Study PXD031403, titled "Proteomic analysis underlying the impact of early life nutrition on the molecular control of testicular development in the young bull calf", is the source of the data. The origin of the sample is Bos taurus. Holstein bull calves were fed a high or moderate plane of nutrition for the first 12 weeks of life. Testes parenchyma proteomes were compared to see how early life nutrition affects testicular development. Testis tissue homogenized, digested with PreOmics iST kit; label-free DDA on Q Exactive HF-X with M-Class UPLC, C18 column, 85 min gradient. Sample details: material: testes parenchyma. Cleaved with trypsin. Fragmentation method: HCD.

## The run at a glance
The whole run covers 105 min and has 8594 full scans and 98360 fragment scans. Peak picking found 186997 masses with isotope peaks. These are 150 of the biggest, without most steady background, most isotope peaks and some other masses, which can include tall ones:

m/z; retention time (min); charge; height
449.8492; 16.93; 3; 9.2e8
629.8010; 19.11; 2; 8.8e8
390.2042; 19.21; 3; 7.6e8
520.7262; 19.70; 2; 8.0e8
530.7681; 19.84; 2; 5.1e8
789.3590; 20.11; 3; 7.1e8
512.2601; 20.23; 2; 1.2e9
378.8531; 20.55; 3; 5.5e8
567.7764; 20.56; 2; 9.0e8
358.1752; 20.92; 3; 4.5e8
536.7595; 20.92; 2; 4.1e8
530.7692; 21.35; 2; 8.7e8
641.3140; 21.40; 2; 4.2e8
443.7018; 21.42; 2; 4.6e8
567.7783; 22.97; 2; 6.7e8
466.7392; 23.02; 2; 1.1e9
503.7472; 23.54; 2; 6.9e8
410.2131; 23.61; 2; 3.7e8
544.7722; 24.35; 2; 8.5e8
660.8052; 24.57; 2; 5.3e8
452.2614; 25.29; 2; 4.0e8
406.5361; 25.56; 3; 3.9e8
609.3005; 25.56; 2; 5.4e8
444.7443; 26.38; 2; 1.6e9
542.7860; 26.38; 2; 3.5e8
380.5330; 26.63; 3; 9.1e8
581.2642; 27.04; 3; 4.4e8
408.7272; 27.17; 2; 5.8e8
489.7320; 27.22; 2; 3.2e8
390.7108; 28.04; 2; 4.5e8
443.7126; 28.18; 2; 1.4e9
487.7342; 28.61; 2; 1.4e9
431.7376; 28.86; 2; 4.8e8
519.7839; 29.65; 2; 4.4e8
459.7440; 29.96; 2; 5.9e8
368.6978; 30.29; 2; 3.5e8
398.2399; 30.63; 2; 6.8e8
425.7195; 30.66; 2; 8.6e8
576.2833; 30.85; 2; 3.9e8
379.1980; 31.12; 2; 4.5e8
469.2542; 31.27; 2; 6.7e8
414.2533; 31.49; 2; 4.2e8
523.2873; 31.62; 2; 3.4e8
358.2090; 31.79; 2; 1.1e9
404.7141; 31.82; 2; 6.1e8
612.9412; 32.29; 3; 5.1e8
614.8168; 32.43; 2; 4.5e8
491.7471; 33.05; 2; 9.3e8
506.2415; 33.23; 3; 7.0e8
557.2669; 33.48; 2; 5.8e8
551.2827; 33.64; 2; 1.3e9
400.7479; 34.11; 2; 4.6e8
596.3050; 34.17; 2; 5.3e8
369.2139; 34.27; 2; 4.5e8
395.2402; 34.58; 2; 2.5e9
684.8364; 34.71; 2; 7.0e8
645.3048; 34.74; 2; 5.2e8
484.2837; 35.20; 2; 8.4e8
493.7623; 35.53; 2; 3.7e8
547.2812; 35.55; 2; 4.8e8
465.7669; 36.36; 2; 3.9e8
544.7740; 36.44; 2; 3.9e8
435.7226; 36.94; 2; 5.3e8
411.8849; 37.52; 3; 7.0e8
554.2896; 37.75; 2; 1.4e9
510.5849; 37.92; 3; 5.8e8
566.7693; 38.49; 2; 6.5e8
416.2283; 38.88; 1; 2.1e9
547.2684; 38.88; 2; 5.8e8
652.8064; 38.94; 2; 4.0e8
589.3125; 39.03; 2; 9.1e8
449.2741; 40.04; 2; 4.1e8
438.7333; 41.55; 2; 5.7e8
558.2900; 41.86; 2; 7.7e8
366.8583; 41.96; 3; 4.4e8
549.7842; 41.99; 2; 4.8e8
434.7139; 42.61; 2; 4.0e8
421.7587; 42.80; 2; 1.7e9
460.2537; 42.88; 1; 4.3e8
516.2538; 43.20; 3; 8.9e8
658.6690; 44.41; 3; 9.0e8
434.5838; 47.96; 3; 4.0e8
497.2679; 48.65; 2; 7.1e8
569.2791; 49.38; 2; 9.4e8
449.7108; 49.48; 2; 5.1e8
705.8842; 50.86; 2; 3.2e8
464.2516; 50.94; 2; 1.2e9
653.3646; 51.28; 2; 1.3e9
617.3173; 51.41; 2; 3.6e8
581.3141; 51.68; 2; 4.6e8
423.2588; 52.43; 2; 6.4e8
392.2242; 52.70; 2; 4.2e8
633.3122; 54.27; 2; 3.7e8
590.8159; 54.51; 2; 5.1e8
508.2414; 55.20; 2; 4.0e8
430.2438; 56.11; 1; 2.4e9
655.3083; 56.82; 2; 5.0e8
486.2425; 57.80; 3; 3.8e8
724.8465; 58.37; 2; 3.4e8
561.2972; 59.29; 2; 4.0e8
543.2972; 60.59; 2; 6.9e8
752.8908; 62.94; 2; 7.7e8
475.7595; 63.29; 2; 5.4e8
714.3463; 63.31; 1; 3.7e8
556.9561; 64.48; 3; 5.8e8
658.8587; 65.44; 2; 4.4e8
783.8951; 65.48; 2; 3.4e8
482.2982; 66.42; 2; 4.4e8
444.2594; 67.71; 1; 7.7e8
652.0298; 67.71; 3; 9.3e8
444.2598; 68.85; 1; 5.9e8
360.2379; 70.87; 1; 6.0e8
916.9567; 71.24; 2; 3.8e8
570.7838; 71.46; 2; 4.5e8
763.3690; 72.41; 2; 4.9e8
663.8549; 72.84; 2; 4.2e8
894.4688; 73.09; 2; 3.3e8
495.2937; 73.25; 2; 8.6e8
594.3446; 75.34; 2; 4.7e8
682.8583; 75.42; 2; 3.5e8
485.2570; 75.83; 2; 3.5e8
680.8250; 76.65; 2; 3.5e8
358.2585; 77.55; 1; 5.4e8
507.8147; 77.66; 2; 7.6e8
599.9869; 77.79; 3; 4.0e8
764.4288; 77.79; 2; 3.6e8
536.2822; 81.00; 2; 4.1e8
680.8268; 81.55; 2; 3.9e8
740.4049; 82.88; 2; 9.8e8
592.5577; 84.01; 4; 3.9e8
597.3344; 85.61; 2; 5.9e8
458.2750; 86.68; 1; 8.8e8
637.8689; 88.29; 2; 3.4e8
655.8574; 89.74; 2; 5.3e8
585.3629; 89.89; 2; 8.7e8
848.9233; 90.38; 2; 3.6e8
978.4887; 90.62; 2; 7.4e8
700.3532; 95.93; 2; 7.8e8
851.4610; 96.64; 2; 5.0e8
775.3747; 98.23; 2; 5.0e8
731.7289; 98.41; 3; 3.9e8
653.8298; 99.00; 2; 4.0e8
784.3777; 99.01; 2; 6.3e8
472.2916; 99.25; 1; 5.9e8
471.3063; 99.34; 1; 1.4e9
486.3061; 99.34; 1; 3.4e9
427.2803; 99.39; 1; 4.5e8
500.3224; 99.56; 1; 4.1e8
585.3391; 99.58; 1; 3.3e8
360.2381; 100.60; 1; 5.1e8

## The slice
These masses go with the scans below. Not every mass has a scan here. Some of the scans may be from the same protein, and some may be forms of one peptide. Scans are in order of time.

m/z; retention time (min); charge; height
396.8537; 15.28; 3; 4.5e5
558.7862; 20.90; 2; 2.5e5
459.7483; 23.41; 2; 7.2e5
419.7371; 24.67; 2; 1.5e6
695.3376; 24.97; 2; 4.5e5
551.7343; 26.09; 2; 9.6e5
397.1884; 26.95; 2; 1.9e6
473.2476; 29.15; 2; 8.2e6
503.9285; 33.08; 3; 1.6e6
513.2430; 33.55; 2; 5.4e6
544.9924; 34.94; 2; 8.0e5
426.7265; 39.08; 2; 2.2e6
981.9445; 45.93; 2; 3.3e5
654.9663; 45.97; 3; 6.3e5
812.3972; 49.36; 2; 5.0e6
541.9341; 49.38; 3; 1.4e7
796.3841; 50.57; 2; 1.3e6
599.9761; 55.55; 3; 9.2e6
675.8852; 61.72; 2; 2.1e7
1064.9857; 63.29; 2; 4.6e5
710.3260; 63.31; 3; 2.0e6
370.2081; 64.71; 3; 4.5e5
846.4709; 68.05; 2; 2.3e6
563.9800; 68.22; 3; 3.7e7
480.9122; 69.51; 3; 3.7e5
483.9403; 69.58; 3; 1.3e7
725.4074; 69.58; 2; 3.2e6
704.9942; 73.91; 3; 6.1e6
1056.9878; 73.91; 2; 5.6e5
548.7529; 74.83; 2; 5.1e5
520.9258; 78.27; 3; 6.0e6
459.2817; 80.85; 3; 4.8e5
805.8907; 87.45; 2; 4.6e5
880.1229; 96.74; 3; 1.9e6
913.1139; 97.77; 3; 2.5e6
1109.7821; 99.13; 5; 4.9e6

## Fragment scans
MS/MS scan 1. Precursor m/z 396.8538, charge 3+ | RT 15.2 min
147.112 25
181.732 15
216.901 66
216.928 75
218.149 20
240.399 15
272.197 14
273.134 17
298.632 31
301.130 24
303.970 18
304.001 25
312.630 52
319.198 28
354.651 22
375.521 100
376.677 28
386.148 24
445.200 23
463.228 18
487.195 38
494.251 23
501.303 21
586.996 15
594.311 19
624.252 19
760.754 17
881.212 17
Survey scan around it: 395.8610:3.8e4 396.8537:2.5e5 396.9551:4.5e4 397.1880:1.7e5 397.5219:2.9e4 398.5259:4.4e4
Assignment: HYGEHM(ox)VTAK - 0.99
Source protein: MYB binding protein 1a (MYBBP1A, E1BKX3)
Fragment ions:
147.11: y1
218.15: y2
319.20: y3
301.13: b2
487.20: b4
624.25: b5
312.63: b5(2+)
386.15: b6(2+)
501.30: y5-CH4SO
273.13: a2
375.52: p-CH4SO(3+)

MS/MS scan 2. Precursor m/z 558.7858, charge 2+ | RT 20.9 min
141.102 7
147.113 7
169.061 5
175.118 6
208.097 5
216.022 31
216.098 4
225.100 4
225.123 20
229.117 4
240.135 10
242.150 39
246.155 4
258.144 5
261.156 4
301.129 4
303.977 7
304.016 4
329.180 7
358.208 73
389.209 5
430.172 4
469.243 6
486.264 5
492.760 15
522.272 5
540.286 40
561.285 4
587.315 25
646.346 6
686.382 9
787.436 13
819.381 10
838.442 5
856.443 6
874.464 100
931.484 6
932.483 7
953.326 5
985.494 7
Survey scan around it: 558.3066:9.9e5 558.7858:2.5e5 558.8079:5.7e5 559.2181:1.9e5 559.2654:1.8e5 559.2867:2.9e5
Assignment: GQGEVSAVANGK - 0.90
Source protein: C-Jun-amino-terminal kinase-interacting protein 3 (MAPK8IP3, M5FKI5)
Fragment ions:
147.11: y1
389.21: y4
646.35: y7
874.46: y9
931.48: y10
856.44: y9-H2O
169.06: b2-NH3
225.10: b3-H2O
240.14: int. VSA-H2O
242.15: int. AVA
258.14: int. VSA
329.18: int. SAVA
932.48: y10 M+1

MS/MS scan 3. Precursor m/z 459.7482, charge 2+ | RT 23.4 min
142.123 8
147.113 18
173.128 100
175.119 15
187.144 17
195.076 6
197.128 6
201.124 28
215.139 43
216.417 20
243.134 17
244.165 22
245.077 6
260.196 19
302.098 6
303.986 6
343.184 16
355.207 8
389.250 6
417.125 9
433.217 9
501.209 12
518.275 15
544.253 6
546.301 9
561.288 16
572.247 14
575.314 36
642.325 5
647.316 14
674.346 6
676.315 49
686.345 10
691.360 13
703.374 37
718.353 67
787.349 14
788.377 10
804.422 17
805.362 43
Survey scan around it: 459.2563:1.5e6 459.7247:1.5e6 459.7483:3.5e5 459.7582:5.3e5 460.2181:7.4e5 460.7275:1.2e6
Assignment: INTDVTGAK - 0.75; else LETEGTLR - 0.05; else something else - 0.20
More than one sequence is compatible with the scan.
Source protein: ZNF644 protein (ZNF644, A3KMW9), if the peptide is right
Fragment ions, taking the likeliest candidate:
147.11: y1
691.36: y7
201.12: y2-NH3
674.35: y7-NH3
788.38: y8-NH3

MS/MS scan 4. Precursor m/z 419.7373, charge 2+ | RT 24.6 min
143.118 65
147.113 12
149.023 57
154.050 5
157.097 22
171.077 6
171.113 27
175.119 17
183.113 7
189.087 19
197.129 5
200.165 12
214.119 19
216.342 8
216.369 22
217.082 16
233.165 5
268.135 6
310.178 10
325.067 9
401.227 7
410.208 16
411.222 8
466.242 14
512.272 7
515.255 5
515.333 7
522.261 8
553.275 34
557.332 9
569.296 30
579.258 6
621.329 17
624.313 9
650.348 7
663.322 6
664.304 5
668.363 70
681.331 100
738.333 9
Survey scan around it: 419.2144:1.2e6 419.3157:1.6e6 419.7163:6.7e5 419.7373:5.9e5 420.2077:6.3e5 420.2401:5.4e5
Assignment: AVVGTTYK - 0.99
Source protein: Caprin family member 2 (CAPRIN2, A0A3Q1MWB6)
Fragment ions:
147.11: y1
310.18: y2
411.22: y3
512.27: y4
569.30: y5
668.36: y6
171.11: b2
650.35: y6-H2O
143.12: a2
Likely co-fragmented peptide: GVGASGSFR (2+), giving b2 157.10, y1 175.12, b3 214.12, y4 466.24, y5 553.28, y6 624.31, y7 681.33

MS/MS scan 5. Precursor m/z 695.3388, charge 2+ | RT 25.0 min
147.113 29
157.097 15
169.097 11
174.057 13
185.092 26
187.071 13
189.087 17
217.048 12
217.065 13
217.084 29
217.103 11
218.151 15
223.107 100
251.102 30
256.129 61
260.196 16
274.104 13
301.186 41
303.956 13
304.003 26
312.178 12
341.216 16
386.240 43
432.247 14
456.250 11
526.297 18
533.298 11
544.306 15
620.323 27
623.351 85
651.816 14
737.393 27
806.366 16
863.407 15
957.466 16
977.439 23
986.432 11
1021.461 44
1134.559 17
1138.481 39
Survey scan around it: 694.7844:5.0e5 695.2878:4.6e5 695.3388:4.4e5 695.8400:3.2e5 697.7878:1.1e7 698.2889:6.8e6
Assignment: SPALSQM(ox)N(deam)GTPAAK - 0.99
Source protein: MYB binding protein 1a (MYBBP1A, E1BKX3)
Fragment ions:
147.11: y1
218.15: y2
386.24: y4
544.31: y6
806.37: y8
1021.46: y10
1134.56: y11
651.82: y13(2+)
185.09: b2
256.13: b3
456.25: b5
526.30: y6-H2O
957.47: y10-CH4SO
986.43: b10-H2O
157.10: a2
274.10: int. N(deam)GT

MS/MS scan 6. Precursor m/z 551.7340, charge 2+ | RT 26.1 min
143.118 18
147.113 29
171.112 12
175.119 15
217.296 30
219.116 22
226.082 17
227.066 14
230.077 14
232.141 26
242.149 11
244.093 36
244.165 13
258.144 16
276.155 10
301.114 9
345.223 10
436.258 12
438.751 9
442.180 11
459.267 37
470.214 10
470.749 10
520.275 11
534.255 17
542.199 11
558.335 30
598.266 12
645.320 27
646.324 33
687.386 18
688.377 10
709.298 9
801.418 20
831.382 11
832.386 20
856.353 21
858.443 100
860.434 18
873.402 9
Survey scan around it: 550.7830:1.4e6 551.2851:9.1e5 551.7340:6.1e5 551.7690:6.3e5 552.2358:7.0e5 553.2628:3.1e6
Assignment: DNFQQC(cam)YK - 0.90
Source protein: Caprin family member 2 (CAPRIN2, A0A3Q1MWB6)
Fragment ions:
147.11: y1
470.21: y3
598.27: y4
873.40: y6
230.08: b2
709.30: y5-NH3
856.35: y6-NH3

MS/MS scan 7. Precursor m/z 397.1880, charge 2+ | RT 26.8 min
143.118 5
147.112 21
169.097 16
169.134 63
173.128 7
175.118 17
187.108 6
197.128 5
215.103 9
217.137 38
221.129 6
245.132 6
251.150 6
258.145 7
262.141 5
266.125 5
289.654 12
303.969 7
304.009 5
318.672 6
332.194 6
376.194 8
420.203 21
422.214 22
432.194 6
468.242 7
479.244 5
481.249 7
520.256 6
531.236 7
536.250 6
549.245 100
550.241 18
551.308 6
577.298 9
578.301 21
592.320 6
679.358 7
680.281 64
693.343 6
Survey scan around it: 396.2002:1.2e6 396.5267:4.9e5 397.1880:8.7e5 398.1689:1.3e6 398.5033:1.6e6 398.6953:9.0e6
Assignment: MLEGGMR - 0.85; else something else - 0.15
Source protein: Carboxypeptidase A5 (CPA5, A0ABI0P4C7)
Fragment ions:
175.12: y1
420.20: y4
549.25: y5
245.13: b2
531.24: y5-H2O
266.13: y5-H2O(2+)
217.14: a2

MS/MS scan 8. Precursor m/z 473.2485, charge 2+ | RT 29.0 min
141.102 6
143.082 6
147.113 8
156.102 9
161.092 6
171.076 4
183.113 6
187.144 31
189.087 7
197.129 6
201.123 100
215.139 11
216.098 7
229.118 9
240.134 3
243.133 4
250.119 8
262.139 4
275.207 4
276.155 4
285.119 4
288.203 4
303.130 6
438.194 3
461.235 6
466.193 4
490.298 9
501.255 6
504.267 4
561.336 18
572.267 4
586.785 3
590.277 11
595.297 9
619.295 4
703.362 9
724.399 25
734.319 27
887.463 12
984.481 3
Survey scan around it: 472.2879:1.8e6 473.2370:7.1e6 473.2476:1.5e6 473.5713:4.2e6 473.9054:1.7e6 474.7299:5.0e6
Assignment: ELLENAEK - 0.85; else something else - 0.15
Source protein: Glypican 4 (GPC4, F1MCX1)
Fragment ions:
147.11: y1
276.16: y2
461.24: y4
590.28: y5
703.36: y6
243.13: b2
572.27: y5-H2O
215.14: a2

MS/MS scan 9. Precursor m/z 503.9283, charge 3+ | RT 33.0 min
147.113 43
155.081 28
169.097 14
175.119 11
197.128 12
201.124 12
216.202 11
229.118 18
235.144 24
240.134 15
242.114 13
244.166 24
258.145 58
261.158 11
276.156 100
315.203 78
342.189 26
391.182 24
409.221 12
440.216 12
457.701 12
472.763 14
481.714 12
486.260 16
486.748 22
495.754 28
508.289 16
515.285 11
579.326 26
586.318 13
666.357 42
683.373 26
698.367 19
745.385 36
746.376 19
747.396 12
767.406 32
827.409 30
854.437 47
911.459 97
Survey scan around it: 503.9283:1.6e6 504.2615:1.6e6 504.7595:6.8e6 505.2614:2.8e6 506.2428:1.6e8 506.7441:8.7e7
Assignment: MLREPAEPAAAEPK - 0.98
Source protein: PDZ and LIM domain protein 4 (PDLIM4, Q3T005)
Fragment ions:
147.11: y1
244.17: y2
515.29: y5
258.15: y5(2+)
586.32: y6
683.37: y7
342.19: y7(2+)
698.37: b6
827.41: b7
240.13: int. PAA
440.22: int. PAAAE

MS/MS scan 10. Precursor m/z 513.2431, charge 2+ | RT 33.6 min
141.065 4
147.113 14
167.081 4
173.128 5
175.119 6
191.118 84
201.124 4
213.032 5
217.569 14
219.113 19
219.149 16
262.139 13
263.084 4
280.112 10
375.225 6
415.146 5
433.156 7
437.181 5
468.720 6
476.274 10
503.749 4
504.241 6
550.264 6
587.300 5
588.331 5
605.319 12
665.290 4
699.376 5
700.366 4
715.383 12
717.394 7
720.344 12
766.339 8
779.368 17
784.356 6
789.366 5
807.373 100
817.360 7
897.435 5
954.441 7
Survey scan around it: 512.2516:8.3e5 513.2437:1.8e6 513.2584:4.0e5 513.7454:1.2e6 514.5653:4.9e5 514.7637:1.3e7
Assignment: AFSDETLDK - 0.99
Source protein: Spondin-1 (SPON1, Q9GLX9)
Fragment ions:
147.11: y1
262.14: y2
375.23: y3
476.27: y4
605.32: y5
720.34: y6
807.37: y7
954.44: y8
219.11: b2
587.30: y5-H2O
789.37: y7-H2O
468.72: y8-H2O(2+)
191.12: a2
504.24: p-H2O(2+)
433.16: int. SDET

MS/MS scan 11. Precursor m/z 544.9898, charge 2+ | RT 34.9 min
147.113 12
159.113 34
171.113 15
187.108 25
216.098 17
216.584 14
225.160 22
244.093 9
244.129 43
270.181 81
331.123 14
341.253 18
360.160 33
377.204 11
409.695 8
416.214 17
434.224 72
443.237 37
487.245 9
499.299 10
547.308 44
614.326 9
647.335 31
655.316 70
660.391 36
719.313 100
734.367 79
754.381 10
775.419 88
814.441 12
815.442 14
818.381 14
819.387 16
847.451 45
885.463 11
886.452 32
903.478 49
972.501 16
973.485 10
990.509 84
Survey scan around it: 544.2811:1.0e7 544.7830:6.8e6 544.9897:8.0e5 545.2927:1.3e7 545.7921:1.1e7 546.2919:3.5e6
Assignment: unidentified

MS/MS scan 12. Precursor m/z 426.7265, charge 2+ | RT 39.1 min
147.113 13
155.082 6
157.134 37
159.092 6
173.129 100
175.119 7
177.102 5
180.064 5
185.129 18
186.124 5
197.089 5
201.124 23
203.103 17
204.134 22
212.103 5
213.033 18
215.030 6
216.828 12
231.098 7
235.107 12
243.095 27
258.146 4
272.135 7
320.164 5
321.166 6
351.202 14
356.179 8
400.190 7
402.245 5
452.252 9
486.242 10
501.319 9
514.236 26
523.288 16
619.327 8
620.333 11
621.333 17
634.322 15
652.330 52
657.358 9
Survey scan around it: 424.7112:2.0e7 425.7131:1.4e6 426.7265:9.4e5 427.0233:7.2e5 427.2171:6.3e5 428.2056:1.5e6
Assignment: SLEATFGK - 0.99
Source protein: RNA-binding motif protein, X chromosome (RBMX, Q29RT0)
Fragment ions:
147.11: y1
204.13: y2
351.20: y3
452.25: y4
523.29: y5
652.33: y6
201.12: b2
186.12: y2-H2O
634.32: y6-H2O
173.13: a2

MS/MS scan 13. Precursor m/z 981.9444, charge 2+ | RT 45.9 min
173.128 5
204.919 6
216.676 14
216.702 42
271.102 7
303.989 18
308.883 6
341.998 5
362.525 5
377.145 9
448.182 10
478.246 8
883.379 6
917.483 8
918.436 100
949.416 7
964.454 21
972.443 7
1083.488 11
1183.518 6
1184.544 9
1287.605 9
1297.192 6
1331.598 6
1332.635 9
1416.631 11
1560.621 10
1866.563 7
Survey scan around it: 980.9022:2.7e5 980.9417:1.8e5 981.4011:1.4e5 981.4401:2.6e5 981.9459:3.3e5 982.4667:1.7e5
Assignment: NDFAVESYENREAYQK - 0.90
Source protein: Niban apoptosis regulator 1 (NIBAN1, F1N2F1)
Fragment ions:
1287.61: y10
1416.63: y11
377.15: b3
448.18: b4
1183.52: y9-NH3

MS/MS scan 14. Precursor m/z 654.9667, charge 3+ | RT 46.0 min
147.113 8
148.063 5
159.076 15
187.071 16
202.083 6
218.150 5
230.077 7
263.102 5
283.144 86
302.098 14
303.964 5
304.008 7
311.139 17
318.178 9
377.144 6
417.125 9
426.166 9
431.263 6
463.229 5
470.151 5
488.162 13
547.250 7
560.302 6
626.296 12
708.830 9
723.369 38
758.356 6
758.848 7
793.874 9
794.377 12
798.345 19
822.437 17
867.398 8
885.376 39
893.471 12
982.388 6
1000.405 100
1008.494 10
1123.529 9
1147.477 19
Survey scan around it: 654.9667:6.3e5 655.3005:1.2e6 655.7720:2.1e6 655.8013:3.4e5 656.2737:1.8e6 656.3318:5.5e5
Assignment: NDFAVESYENREAYQK - 0.90
Source protein: Niban apoptosis regulator 1 (NIBAN1, F1N2F1)
Fragment ions:
147.11: y1
758.36: y12(2+)
793.87: y13(2+)
230.08: b2
377.14: b3
547.25: b5
202.08: a2
794.38: y13(2+) M+1
Likely co-fragmented peptide: DADDAVYELNGK (2+), giving b2 187.07, b3 302.10, y3 318.18, b4 417.13, y4 431.26, b5 488.16, y5 560.30, y6 723.37, y7 822.44, y8 893.47, y9 1008.49, y10 1123.53

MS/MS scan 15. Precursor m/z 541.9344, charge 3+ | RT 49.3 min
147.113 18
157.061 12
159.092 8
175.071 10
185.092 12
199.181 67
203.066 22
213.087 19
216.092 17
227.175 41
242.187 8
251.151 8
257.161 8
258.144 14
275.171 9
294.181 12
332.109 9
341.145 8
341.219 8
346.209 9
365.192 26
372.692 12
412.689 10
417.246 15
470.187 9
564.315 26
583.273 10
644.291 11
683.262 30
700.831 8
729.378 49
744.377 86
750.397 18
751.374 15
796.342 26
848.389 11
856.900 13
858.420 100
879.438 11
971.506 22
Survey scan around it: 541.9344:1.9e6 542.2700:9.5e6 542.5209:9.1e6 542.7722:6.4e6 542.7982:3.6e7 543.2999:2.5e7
Assignment: DTHEEALVPQDIEK - 0.90
Source protein: Niban apoptosis regulator 1 (NIBAN1, F1N2F1)
Fragment ions:
147.11: y1
729.38: y6
365.19: y6(2+)
683.26: b6
796.34: b7
258.14: y2-H2O
Likely co-fragmented peptide: SDEWFAAQK (2+), giving b2 203.07, y2 275.17, b3 332.11, y3 346.21, y4 417.25, y5 564.32, y6 750.40, y7 879.44

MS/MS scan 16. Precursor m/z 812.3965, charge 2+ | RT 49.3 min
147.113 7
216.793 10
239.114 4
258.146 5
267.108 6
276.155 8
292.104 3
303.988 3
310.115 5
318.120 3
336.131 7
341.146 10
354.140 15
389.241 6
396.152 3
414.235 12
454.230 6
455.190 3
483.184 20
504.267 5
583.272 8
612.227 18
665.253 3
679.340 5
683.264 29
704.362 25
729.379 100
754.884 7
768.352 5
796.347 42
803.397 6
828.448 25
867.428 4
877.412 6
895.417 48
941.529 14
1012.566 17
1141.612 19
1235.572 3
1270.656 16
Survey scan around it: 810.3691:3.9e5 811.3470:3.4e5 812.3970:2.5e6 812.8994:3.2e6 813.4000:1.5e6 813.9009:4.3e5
Same neutral mass as scan 15, at another charge and at about the same time. The peaks in common include scan 15's b6, b7, y1 and y6.
Assignment: DTHEEALVPQDIEK - 0.99
Source protein: Niban apoptosis regulator 1 (NIBAN1, F1N2F1)
Fragment ions:
147.11: y1
276.16: y2
389.24: y3
504.27: y4
729.38: y6
828.45: y7
941.53: y8
1012.57: y9
1141.61: y10
1270.66: y11
704.36: y12(2+)
754.88: y13(2+)
354.14: b3
483.18: b4
612.23: b5
683.26: b6
796.35: b7
895.42: b8
258.15: y2-H2O
336.13: b3-H2O
665.25: b6-H2O
877.41: b8-H2O
455.19: a4
768.35: a7
867.43: a8
803.40: p-H2O(2+)
239.11: int. TH
267.11: int. HE
341.15: int. PQD
396.15: int. HEE
454.23: int. PQDI
583.27: int. PQDIE

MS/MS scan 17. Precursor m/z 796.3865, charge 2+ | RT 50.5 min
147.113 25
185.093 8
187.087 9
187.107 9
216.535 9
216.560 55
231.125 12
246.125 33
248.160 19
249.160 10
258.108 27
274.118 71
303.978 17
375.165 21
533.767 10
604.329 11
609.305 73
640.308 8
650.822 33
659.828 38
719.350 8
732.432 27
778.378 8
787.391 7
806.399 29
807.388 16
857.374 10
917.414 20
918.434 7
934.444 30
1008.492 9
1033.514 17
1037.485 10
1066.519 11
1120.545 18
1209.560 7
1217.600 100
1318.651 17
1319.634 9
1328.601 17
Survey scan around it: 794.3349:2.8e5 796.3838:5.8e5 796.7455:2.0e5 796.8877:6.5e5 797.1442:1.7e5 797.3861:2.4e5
Assignment: SWTPSVQSDQDITK - 0.99
Source protein: Caprin family member 2 (CAPRIN2, A0A3Q1MWB6)
Fragment ions:
147.11: y1
248.16: y2
604.33: y5
719.35: y6
934.44: y8
1033.51: y9
1120.55: y10
1217.60: y11
609.31: y11(2+)
1318.65: y12
659.83: y12(2+)
274.12: b2
375.17: b3
917.41: y8-NH3
650.82: y12-H2O(2+)
640.31: b6-H2O
246.13: a2
185.09: int. PS
187.11: int. SV

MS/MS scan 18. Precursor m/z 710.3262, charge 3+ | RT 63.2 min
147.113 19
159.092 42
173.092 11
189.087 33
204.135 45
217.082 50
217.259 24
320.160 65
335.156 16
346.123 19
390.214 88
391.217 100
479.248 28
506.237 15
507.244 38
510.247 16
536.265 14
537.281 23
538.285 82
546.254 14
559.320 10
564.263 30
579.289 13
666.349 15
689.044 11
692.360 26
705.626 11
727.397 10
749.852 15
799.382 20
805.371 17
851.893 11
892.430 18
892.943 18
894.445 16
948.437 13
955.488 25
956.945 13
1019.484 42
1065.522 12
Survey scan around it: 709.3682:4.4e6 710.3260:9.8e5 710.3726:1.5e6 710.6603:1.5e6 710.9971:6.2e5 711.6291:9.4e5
Assignment: SEEWVDNHLPM(ox)TDAELAR - 0.90
Source protein: Perilipin (PLIN3, Q3SX32)
Fragment ions:
559.32: y5
1019.48: y9
510.25: y9(2+)
749.85: y13(2+)
799.38: y14(2+)
892.43: y15(2+)
956.95: y16(2+)
217.08: b2
346.12: b3
955.49: y9-CH4SO
948.44: y16-NH3(2+)
189.09: a2
159.09: W immonium

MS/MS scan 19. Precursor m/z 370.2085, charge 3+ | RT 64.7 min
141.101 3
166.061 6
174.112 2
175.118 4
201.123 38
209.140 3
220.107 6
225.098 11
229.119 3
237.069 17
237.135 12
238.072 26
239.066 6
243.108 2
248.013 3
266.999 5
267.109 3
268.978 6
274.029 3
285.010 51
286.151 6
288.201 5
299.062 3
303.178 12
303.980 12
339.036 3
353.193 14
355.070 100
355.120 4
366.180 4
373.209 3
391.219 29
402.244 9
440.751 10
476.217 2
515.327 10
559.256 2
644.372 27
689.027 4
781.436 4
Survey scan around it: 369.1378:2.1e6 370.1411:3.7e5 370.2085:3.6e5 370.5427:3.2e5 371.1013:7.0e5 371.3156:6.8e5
Assignment: DLVHELVQR - 0.99
Source protein: TNF alpha induced protein 8 like 3 (A0AAA9RZ66)
Fragment ions:
175.12: y1
303.18: y2
402.24: y3
515.33: y4
644.37: y5
781.44: y6
391.22: y6(2+)
440.75: y7(2+)
229.12: b2
286.15: y2-NH3
201.12: a2
366.18: int. VHE

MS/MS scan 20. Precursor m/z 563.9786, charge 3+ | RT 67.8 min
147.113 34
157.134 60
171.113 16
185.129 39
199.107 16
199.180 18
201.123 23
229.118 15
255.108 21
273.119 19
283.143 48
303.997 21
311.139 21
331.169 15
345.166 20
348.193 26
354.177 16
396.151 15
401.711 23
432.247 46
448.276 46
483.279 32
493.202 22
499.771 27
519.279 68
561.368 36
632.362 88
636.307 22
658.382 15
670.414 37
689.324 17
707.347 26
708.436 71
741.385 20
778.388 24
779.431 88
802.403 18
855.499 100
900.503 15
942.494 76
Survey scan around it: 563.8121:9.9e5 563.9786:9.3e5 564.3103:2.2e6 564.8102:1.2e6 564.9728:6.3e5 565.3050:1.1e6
Assignment: HLDQAAAALEPDIVVK - 0.90
Source protein: Selenoprotein S (SELENOS, Q2KI76)
Fragment ions:
147.11: y1
670.41: y6
283.14: b5(2+)
636.31: b6
707.35: b7
354.18: b7(2+)
778.39: b8

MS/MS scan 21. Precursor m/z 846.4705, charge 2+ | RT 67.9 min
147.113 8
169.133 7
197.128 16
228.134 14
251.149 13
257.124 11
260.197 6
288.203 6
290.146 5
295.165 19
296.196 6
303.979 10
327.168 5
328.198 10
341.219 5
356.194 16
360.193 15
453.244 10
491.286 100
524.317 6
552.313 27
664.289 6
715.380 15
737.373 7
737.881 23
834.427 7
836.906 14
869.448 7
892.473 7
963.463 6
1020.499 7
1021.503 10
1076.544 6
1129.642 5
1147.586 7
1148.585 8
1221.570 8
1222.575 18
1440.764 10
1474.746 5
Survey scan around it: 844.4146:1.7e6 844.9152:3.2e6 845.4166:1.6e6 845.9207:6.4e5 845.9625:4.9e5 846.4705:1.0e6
Assignment: HLDQAAAALEPDIVVK with an M+2 precursor - 0.40; else VPAARARSPDSPLPTR with an M+1 precursor - 0.10; else something else - 0.50
More than one sequence is compatible with the scan.
Source protein: Selenoprotein S (SELENOS, Q2KI76), if the peptide is right
Fragment ions, taking the likeliest candidate:
147.11: y1
251.15: b2
1020.50: b10
1021.50: b10 M+1

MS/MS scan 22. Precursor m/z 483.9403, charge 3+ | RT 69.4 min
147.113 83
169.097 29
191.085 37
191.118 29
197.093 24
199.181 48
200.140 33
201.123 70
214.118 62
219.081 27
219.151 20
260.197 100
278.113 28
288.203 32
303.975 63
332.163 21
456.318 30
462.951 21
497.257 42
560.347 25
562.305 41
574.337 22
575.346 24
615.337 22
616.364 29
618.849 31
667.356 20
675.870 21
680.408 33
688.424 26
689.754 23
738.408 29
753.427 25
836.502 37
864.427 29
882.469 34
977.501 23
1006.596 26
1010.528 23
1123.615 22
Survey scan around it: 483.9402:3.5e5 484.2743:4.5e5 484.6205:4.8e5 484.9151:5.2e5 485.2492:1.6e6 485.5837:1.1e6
Assignment: VNLLQEHLQDLK - 0.99
Source protein: Niban apoptosis regulator 1 (NIBAN1, F1N2F1)
Fragment ions:
147.11: y1
260.20: y2
616.36: y5
753.43: y6
882.47: y7
1010.53: y8
1123.62: y9
562.31: y9(2+)
618.85: y10(2+)
675.87: y11(2+)
214.12: b2
497.26: y8-NH3(2+)
667.36: y11-NH3(2+)
197.09: b2-NH3

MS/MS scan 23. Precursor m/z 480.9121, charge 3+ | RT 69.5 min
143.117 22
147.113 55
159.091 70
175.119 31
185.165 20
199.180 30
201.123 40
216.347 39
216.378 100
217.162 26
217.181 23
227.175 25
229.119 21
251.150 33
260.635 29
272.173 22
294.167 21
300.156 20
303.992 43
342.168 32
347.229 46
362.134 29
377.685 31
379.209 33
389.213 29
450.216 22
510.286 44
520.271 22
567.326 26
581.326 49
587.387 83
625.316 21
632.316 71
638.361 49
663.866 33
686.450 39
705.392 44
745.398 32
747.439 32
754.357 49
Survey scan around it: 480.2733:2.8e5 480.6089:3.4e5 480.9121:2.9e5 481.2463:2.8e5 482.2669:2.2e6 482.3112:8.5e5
Assignment: LHQMWLGWNQK - 0.99
Source protein: Perilipin (PLIN3, Q3SX32)
Fragment ions:
147.11: y1
389.21: y3
632.32: y5
745.40: y6
251.15: b2
379.21: b3
159.09: W immonium

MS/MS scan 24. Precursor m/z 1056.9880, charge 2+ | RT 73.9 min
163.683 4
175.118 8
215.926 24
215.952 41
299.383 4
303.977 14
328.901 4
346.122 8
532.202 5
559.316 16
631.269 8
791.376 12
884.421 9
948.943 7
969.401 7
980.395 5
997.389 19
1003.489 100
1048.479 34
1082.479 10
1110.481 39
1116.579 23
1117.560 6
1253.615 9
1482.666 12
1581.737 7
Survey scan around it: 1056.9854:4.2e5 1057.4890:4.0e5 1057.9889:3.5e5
Relative to scan 18, the neutral mass is about 16.00 Da lighter. The peaks in common include scan 18's b3 and y5. Moved by the same mass, divided by the ion's charge: scan 18's y9 to 1003.49, y14(2+) to 791.38, y15(2+) to 884.42, y16(2+) to 948.94.
Assignment: SEEWVDNHLPMTDAELAR - 0.99
Source protein: Perilipin (PLIN3, Q3SX32)
Fragment ions:
175.12: y1
559.32: y5
1003.49: y9
1116.58: y10
1253.62: y11
1581.74: y14
791.38: y14(2+)
884.42: y15(2+)
948.94: y16(2+)
346.12: b3
532.20: b4
631.27: b5
997.39: b8
1110.48: b9
969.40: a8
1082.48: a9
1048.48: p-NH3(2+)

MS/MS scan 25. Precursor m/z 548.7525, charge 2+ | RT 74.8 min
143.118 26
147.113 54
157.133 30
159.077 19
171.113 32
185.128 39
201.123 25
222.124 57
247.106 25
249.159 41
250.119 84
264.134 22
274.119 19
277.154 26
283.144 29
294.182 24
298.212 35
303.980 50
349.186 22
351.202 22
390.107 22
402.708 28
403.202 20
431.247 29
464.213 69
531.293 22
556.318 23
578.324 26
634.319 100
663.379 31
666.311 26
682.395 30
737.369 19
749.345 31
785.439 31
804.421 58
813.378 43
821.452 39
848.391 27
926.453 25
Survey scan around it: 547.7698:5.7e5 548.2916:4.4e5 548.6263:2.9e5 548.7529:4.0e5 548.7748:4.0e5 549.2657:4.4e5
Assignment: unidentified

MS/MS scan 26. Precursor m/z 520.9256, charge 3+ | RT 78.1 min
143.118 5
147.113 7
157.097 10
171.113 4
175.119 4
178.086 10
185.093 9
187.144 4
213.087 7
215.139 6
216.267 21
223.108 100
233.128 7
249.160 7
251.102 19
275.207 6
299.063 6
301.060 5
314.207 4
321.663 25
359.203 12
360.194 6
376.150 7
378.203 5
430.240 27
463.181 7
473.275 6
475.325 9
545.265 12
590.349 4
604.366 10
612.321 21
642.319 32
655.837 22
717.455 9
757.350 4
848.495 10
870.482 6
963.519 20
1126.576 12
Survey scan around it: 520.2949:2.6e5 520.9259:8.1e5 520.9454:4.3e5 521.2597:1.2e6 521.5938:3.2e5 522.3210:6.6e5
Assignment: SYSPYDMLESIKK - 0.99
Source protein: Annexin A2 (ANXA2, P04272)
Fragment ions:
147.11: y1
275.21: y2
475.33: y4
604.37: y5
717.46: y6
848.50: y7
963.52: y8
1126.58: y9
612.32: y10(2+)
655.84: y11(2+)
251.10: b2
223.11: a2
157.10: int. SP-CO
185.09: int. SP
376.15: int. PYD
463.18: int. SPYD

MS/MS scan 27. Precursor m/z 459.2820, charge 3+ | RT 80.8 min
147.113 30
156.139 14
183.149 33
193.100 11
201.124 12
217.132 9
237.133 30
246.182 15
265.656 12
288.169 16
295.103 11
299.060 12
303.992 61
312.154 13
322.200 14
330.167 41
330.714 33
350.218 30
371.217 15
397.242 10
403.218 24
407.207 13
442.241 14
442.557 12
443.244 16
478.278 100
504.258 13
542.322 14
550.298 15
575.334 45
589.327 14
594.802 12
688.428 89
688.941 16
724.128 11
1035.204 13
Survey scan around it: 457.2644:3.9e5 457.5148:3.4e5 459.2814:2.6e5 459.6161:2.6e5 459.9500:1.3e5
Assignment: VHIQPIITDLVK - 0.99
Source protein: Methyltransferase HEMK2 (N6AMT1, A0A3Q1M4E1)
Fragment ions:
147.11: y1
246.18: y2
688.43: y6
237.13: b2
350.22: b3
478.28: b4
575.33: b5
288.17: b5(2+)
312.15: int. ITD-H2O
330.17: int. ITD

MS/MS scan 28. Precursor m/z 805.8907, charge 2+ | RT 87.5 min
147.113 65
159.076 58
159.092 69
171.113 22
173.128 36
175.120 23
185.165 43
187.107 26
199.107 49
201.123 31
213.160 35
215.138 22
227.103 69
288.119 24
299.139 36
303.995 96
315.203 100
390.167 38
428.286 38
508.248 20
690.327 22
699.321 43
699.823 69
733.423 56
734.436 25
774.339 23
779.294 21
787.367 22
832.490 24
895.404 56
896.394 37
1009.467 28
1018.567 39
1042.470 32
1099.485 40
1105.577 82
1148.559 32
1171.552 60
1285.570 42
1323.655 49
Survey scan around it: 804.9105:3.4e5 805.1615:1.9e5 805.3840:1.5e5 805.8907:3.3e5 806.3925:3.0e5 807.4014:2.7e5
Assignment: SAESMSDAVSAFLPAK - 0.99
Source protein: GRB2 associated binding protein 2 (GAB2, A0A3Q1M864)
Fragment ions:
147.11: y1
315.20: y3
428.29: y4
733.42: y7
832.49: y8
1018.57: y10
1105.58: y11
1323.66: y13
159.08: b2
288.12: b3
779.29: b8
201.12: y2-NH3

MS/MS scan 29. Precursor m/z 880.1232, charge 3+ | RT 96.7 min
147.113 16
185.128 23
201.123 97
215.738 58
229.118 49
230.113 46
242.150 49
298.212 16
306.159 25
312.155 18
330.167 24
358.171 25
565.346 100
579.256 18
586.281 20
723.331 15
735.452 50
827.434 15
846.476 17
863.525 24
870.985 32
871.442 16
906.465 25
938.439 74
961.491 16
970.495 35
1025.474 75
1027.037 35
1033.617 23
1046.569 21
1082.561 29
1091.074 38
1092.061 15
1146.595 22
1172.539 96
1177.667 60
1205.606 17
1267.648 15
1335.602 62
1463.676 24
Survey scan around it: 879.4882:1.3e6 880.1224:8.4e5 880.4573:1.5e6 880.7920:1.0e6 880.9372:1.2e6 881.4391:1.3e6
Assignment: DITQQLQ(deam)TTC(cam)ASLGSGLQGLPAHIK - 0.35; else something else - 0.65
Source protein: Perilipin (PLIN3, Q3SX32), if the peptide is right
Fragment ions:
147.11: y1
565.35: y5
735.45: y7
1033.62: y10
1177.67: y12
970.50: y19(2+)
1027.04: y20(2+)
1091.07: y21(2+)
1205.61: y23(2+)
229.12: b2
330.17: b3
586.28: b5
846.48: y8-NH3
961.49: y19-H2O(2+)
1082.56: y21-NH3(2+)
1146.60: y22-NH3(2+)
312.16: b3-H2O
1172.54: b10-H2O
201.12: a2
230.11: int. TQ
242.15: int. QL
358.17: int. TQQ

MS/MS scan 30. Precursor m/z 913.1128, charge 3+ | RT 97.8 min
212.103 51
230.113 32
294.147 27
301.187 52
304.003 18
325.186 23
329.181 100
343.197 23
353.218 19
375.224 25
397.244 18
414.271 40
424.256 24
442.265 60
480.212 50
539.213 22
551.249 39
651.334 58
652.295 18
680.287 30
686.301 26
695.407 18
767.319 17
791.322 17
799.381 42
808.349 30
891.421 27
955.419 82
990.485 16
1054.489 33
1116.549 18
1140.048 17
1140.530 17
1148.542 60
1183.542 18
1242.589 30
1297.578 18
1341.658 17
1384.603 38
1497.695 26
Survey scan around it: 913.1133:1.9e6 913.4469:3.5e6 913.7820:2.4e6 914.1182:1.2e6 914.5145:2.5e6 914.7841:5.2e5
Assignment: ASAVLPGVSESEILSNEVFQEAGEM(ox)K - 0.99
Source protein: Niban apoptosis regulator 1 (NIBAN1, F1N2F1)
Fragment ions:
294.15: y2
212.10: y3(2+)
480.21: y4
551.25: y5
680.29: y6
808.35: y7
955.42: y8
1054.49: y9
1183.54: y10
1297.58: y11
1384.60: y12
1497.70: y13
1148.54: y21(2+)
230.11: b3
329.18: b4
442.27: b5
695.41: b8
791.32: y7-NH3
891.42: y8-CH4SO
990.49: y9-CH4SO
424.26: b5-H2O
301.19: a4
414.27: a5

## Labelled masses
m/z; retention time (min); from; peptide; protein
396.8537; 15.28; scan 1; HYGEHM(ox)VTAK; MYBBP1A
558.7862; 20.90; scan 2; GQGEVSAVANGK; MAPK8IP3
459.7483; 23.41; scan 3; INTDVTGAK (uncertain); ZNF644, if the peptide is right
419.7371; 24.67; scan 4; AVVGTTYK; CAPRIN2
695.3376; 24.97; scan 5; SPALSQM(ox)N(deam)GTPAAK; MYBBP1A
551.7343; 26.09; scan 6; DNFQQC(cam)YK; CAPRIN2
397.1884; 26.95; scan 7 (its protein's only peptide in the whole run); MLEGGMR; CPA5 (rests on one peptide)
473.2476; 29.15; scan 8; ELLENAEK; GPC4
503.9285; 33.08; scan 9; MLREPAEPAAAEPK; PDLIM4
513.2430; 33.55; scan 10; AFSDETLDK; SPON1
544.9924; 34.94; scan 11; not assigned; -
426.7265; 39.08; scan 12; SLEATFGK; RBMX
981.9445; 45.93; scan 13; NDFAVESYENREAYQK; NIBAN1
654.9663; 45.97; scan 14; NDFAVESYENREAYQK; NIBAN1
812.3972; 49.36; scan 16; DTHEEALVPQDIEK; NIBAN1
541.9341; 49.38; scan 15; DTHEEALVPQDIEK; NIBAN1
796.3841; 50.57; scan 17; SWTPSVQSDQDITK; CAPRIN2
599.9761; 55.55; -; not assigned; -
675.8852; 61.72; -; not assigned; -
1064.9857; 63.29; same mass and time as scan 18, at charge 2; SEEWVDNHLPM(ox)TDAELAR; PLIN3
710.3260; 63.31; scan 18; SEEWVDNHLPM(ox)TDAELAR; PLIN3
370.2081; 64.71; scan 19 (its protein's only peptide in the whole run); DLVHELVQR; TNF alpha induced protein 8 like 3 (A0AAA9RZ66) (rests on one peptide)
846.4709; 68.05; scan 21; HLDQAAAALEPDIVVK with an M+2 precursor (only a guess); SELENOS, if the peptide is right
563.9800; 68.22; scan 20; HLDQAAAALEPDIVVK; SELENOS
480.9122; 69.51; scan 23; LHQMWLGWNQK; PLIN3
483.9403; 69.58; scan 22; VNLLQEHLQDLK; NIBAN1
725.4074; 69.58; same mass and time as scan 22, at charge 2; VNLLQEHLQDLK; NIBAN1
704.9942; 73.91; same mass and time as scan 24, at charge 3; SEEWVDNHLPMTDAELAR; PLIN3
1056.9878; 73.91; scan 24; SEEWVDNHLPMTDAELAR; PLIN3
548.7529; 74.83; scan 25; not assigned; -
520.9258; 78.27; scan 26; SYSPYDMLESIKK; ANXA2
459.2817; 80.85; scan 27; VHIQPIITDLVK; N6AMT1
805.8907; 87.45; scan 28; SAESMSDAVSAFLPAK; GAB2
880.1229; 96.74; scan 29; DITQQLQ(deam)TTC(cam)ASLGSGLQGLPAHIK (only a guess); PLIN3, if the peptide is right
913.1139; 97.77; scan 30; ASAVLPGVSESEILSNEVFQEAGEM(ox)K; NIBAN1
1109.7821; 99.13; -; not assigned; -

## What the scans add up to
- Scans 1 and 5: 2 peptides of MYB binding protein 1a (MYBBP1A, E1BKX3). These scans cover residues 336-345 and 1241-1254 of its 1353 residues.
- Scans 4, 6 and 17: 3 peptides of Caprin family member 2 (CAPRIN2, A0A3Q1MWB6). These scans cover residues 236-243, 458-471 and 820-827 of its 1029 residues.
- Scans 13, 14, 15, 16, 22 and 30: 4 peptides of Niban apoptosis regulator 1 (NIBAN1, F1N2F1). These scans cover residues 200-215, 518-529, 706-731 and 839-852 of its 1038 residues.
- Scans 18, 23 and 24: 2 peptides of Perilipin (PLIN3, Q3SX32). These scans cover residues 200-217 and 301-311 of its 438 residues. Scan 29 may belong here too.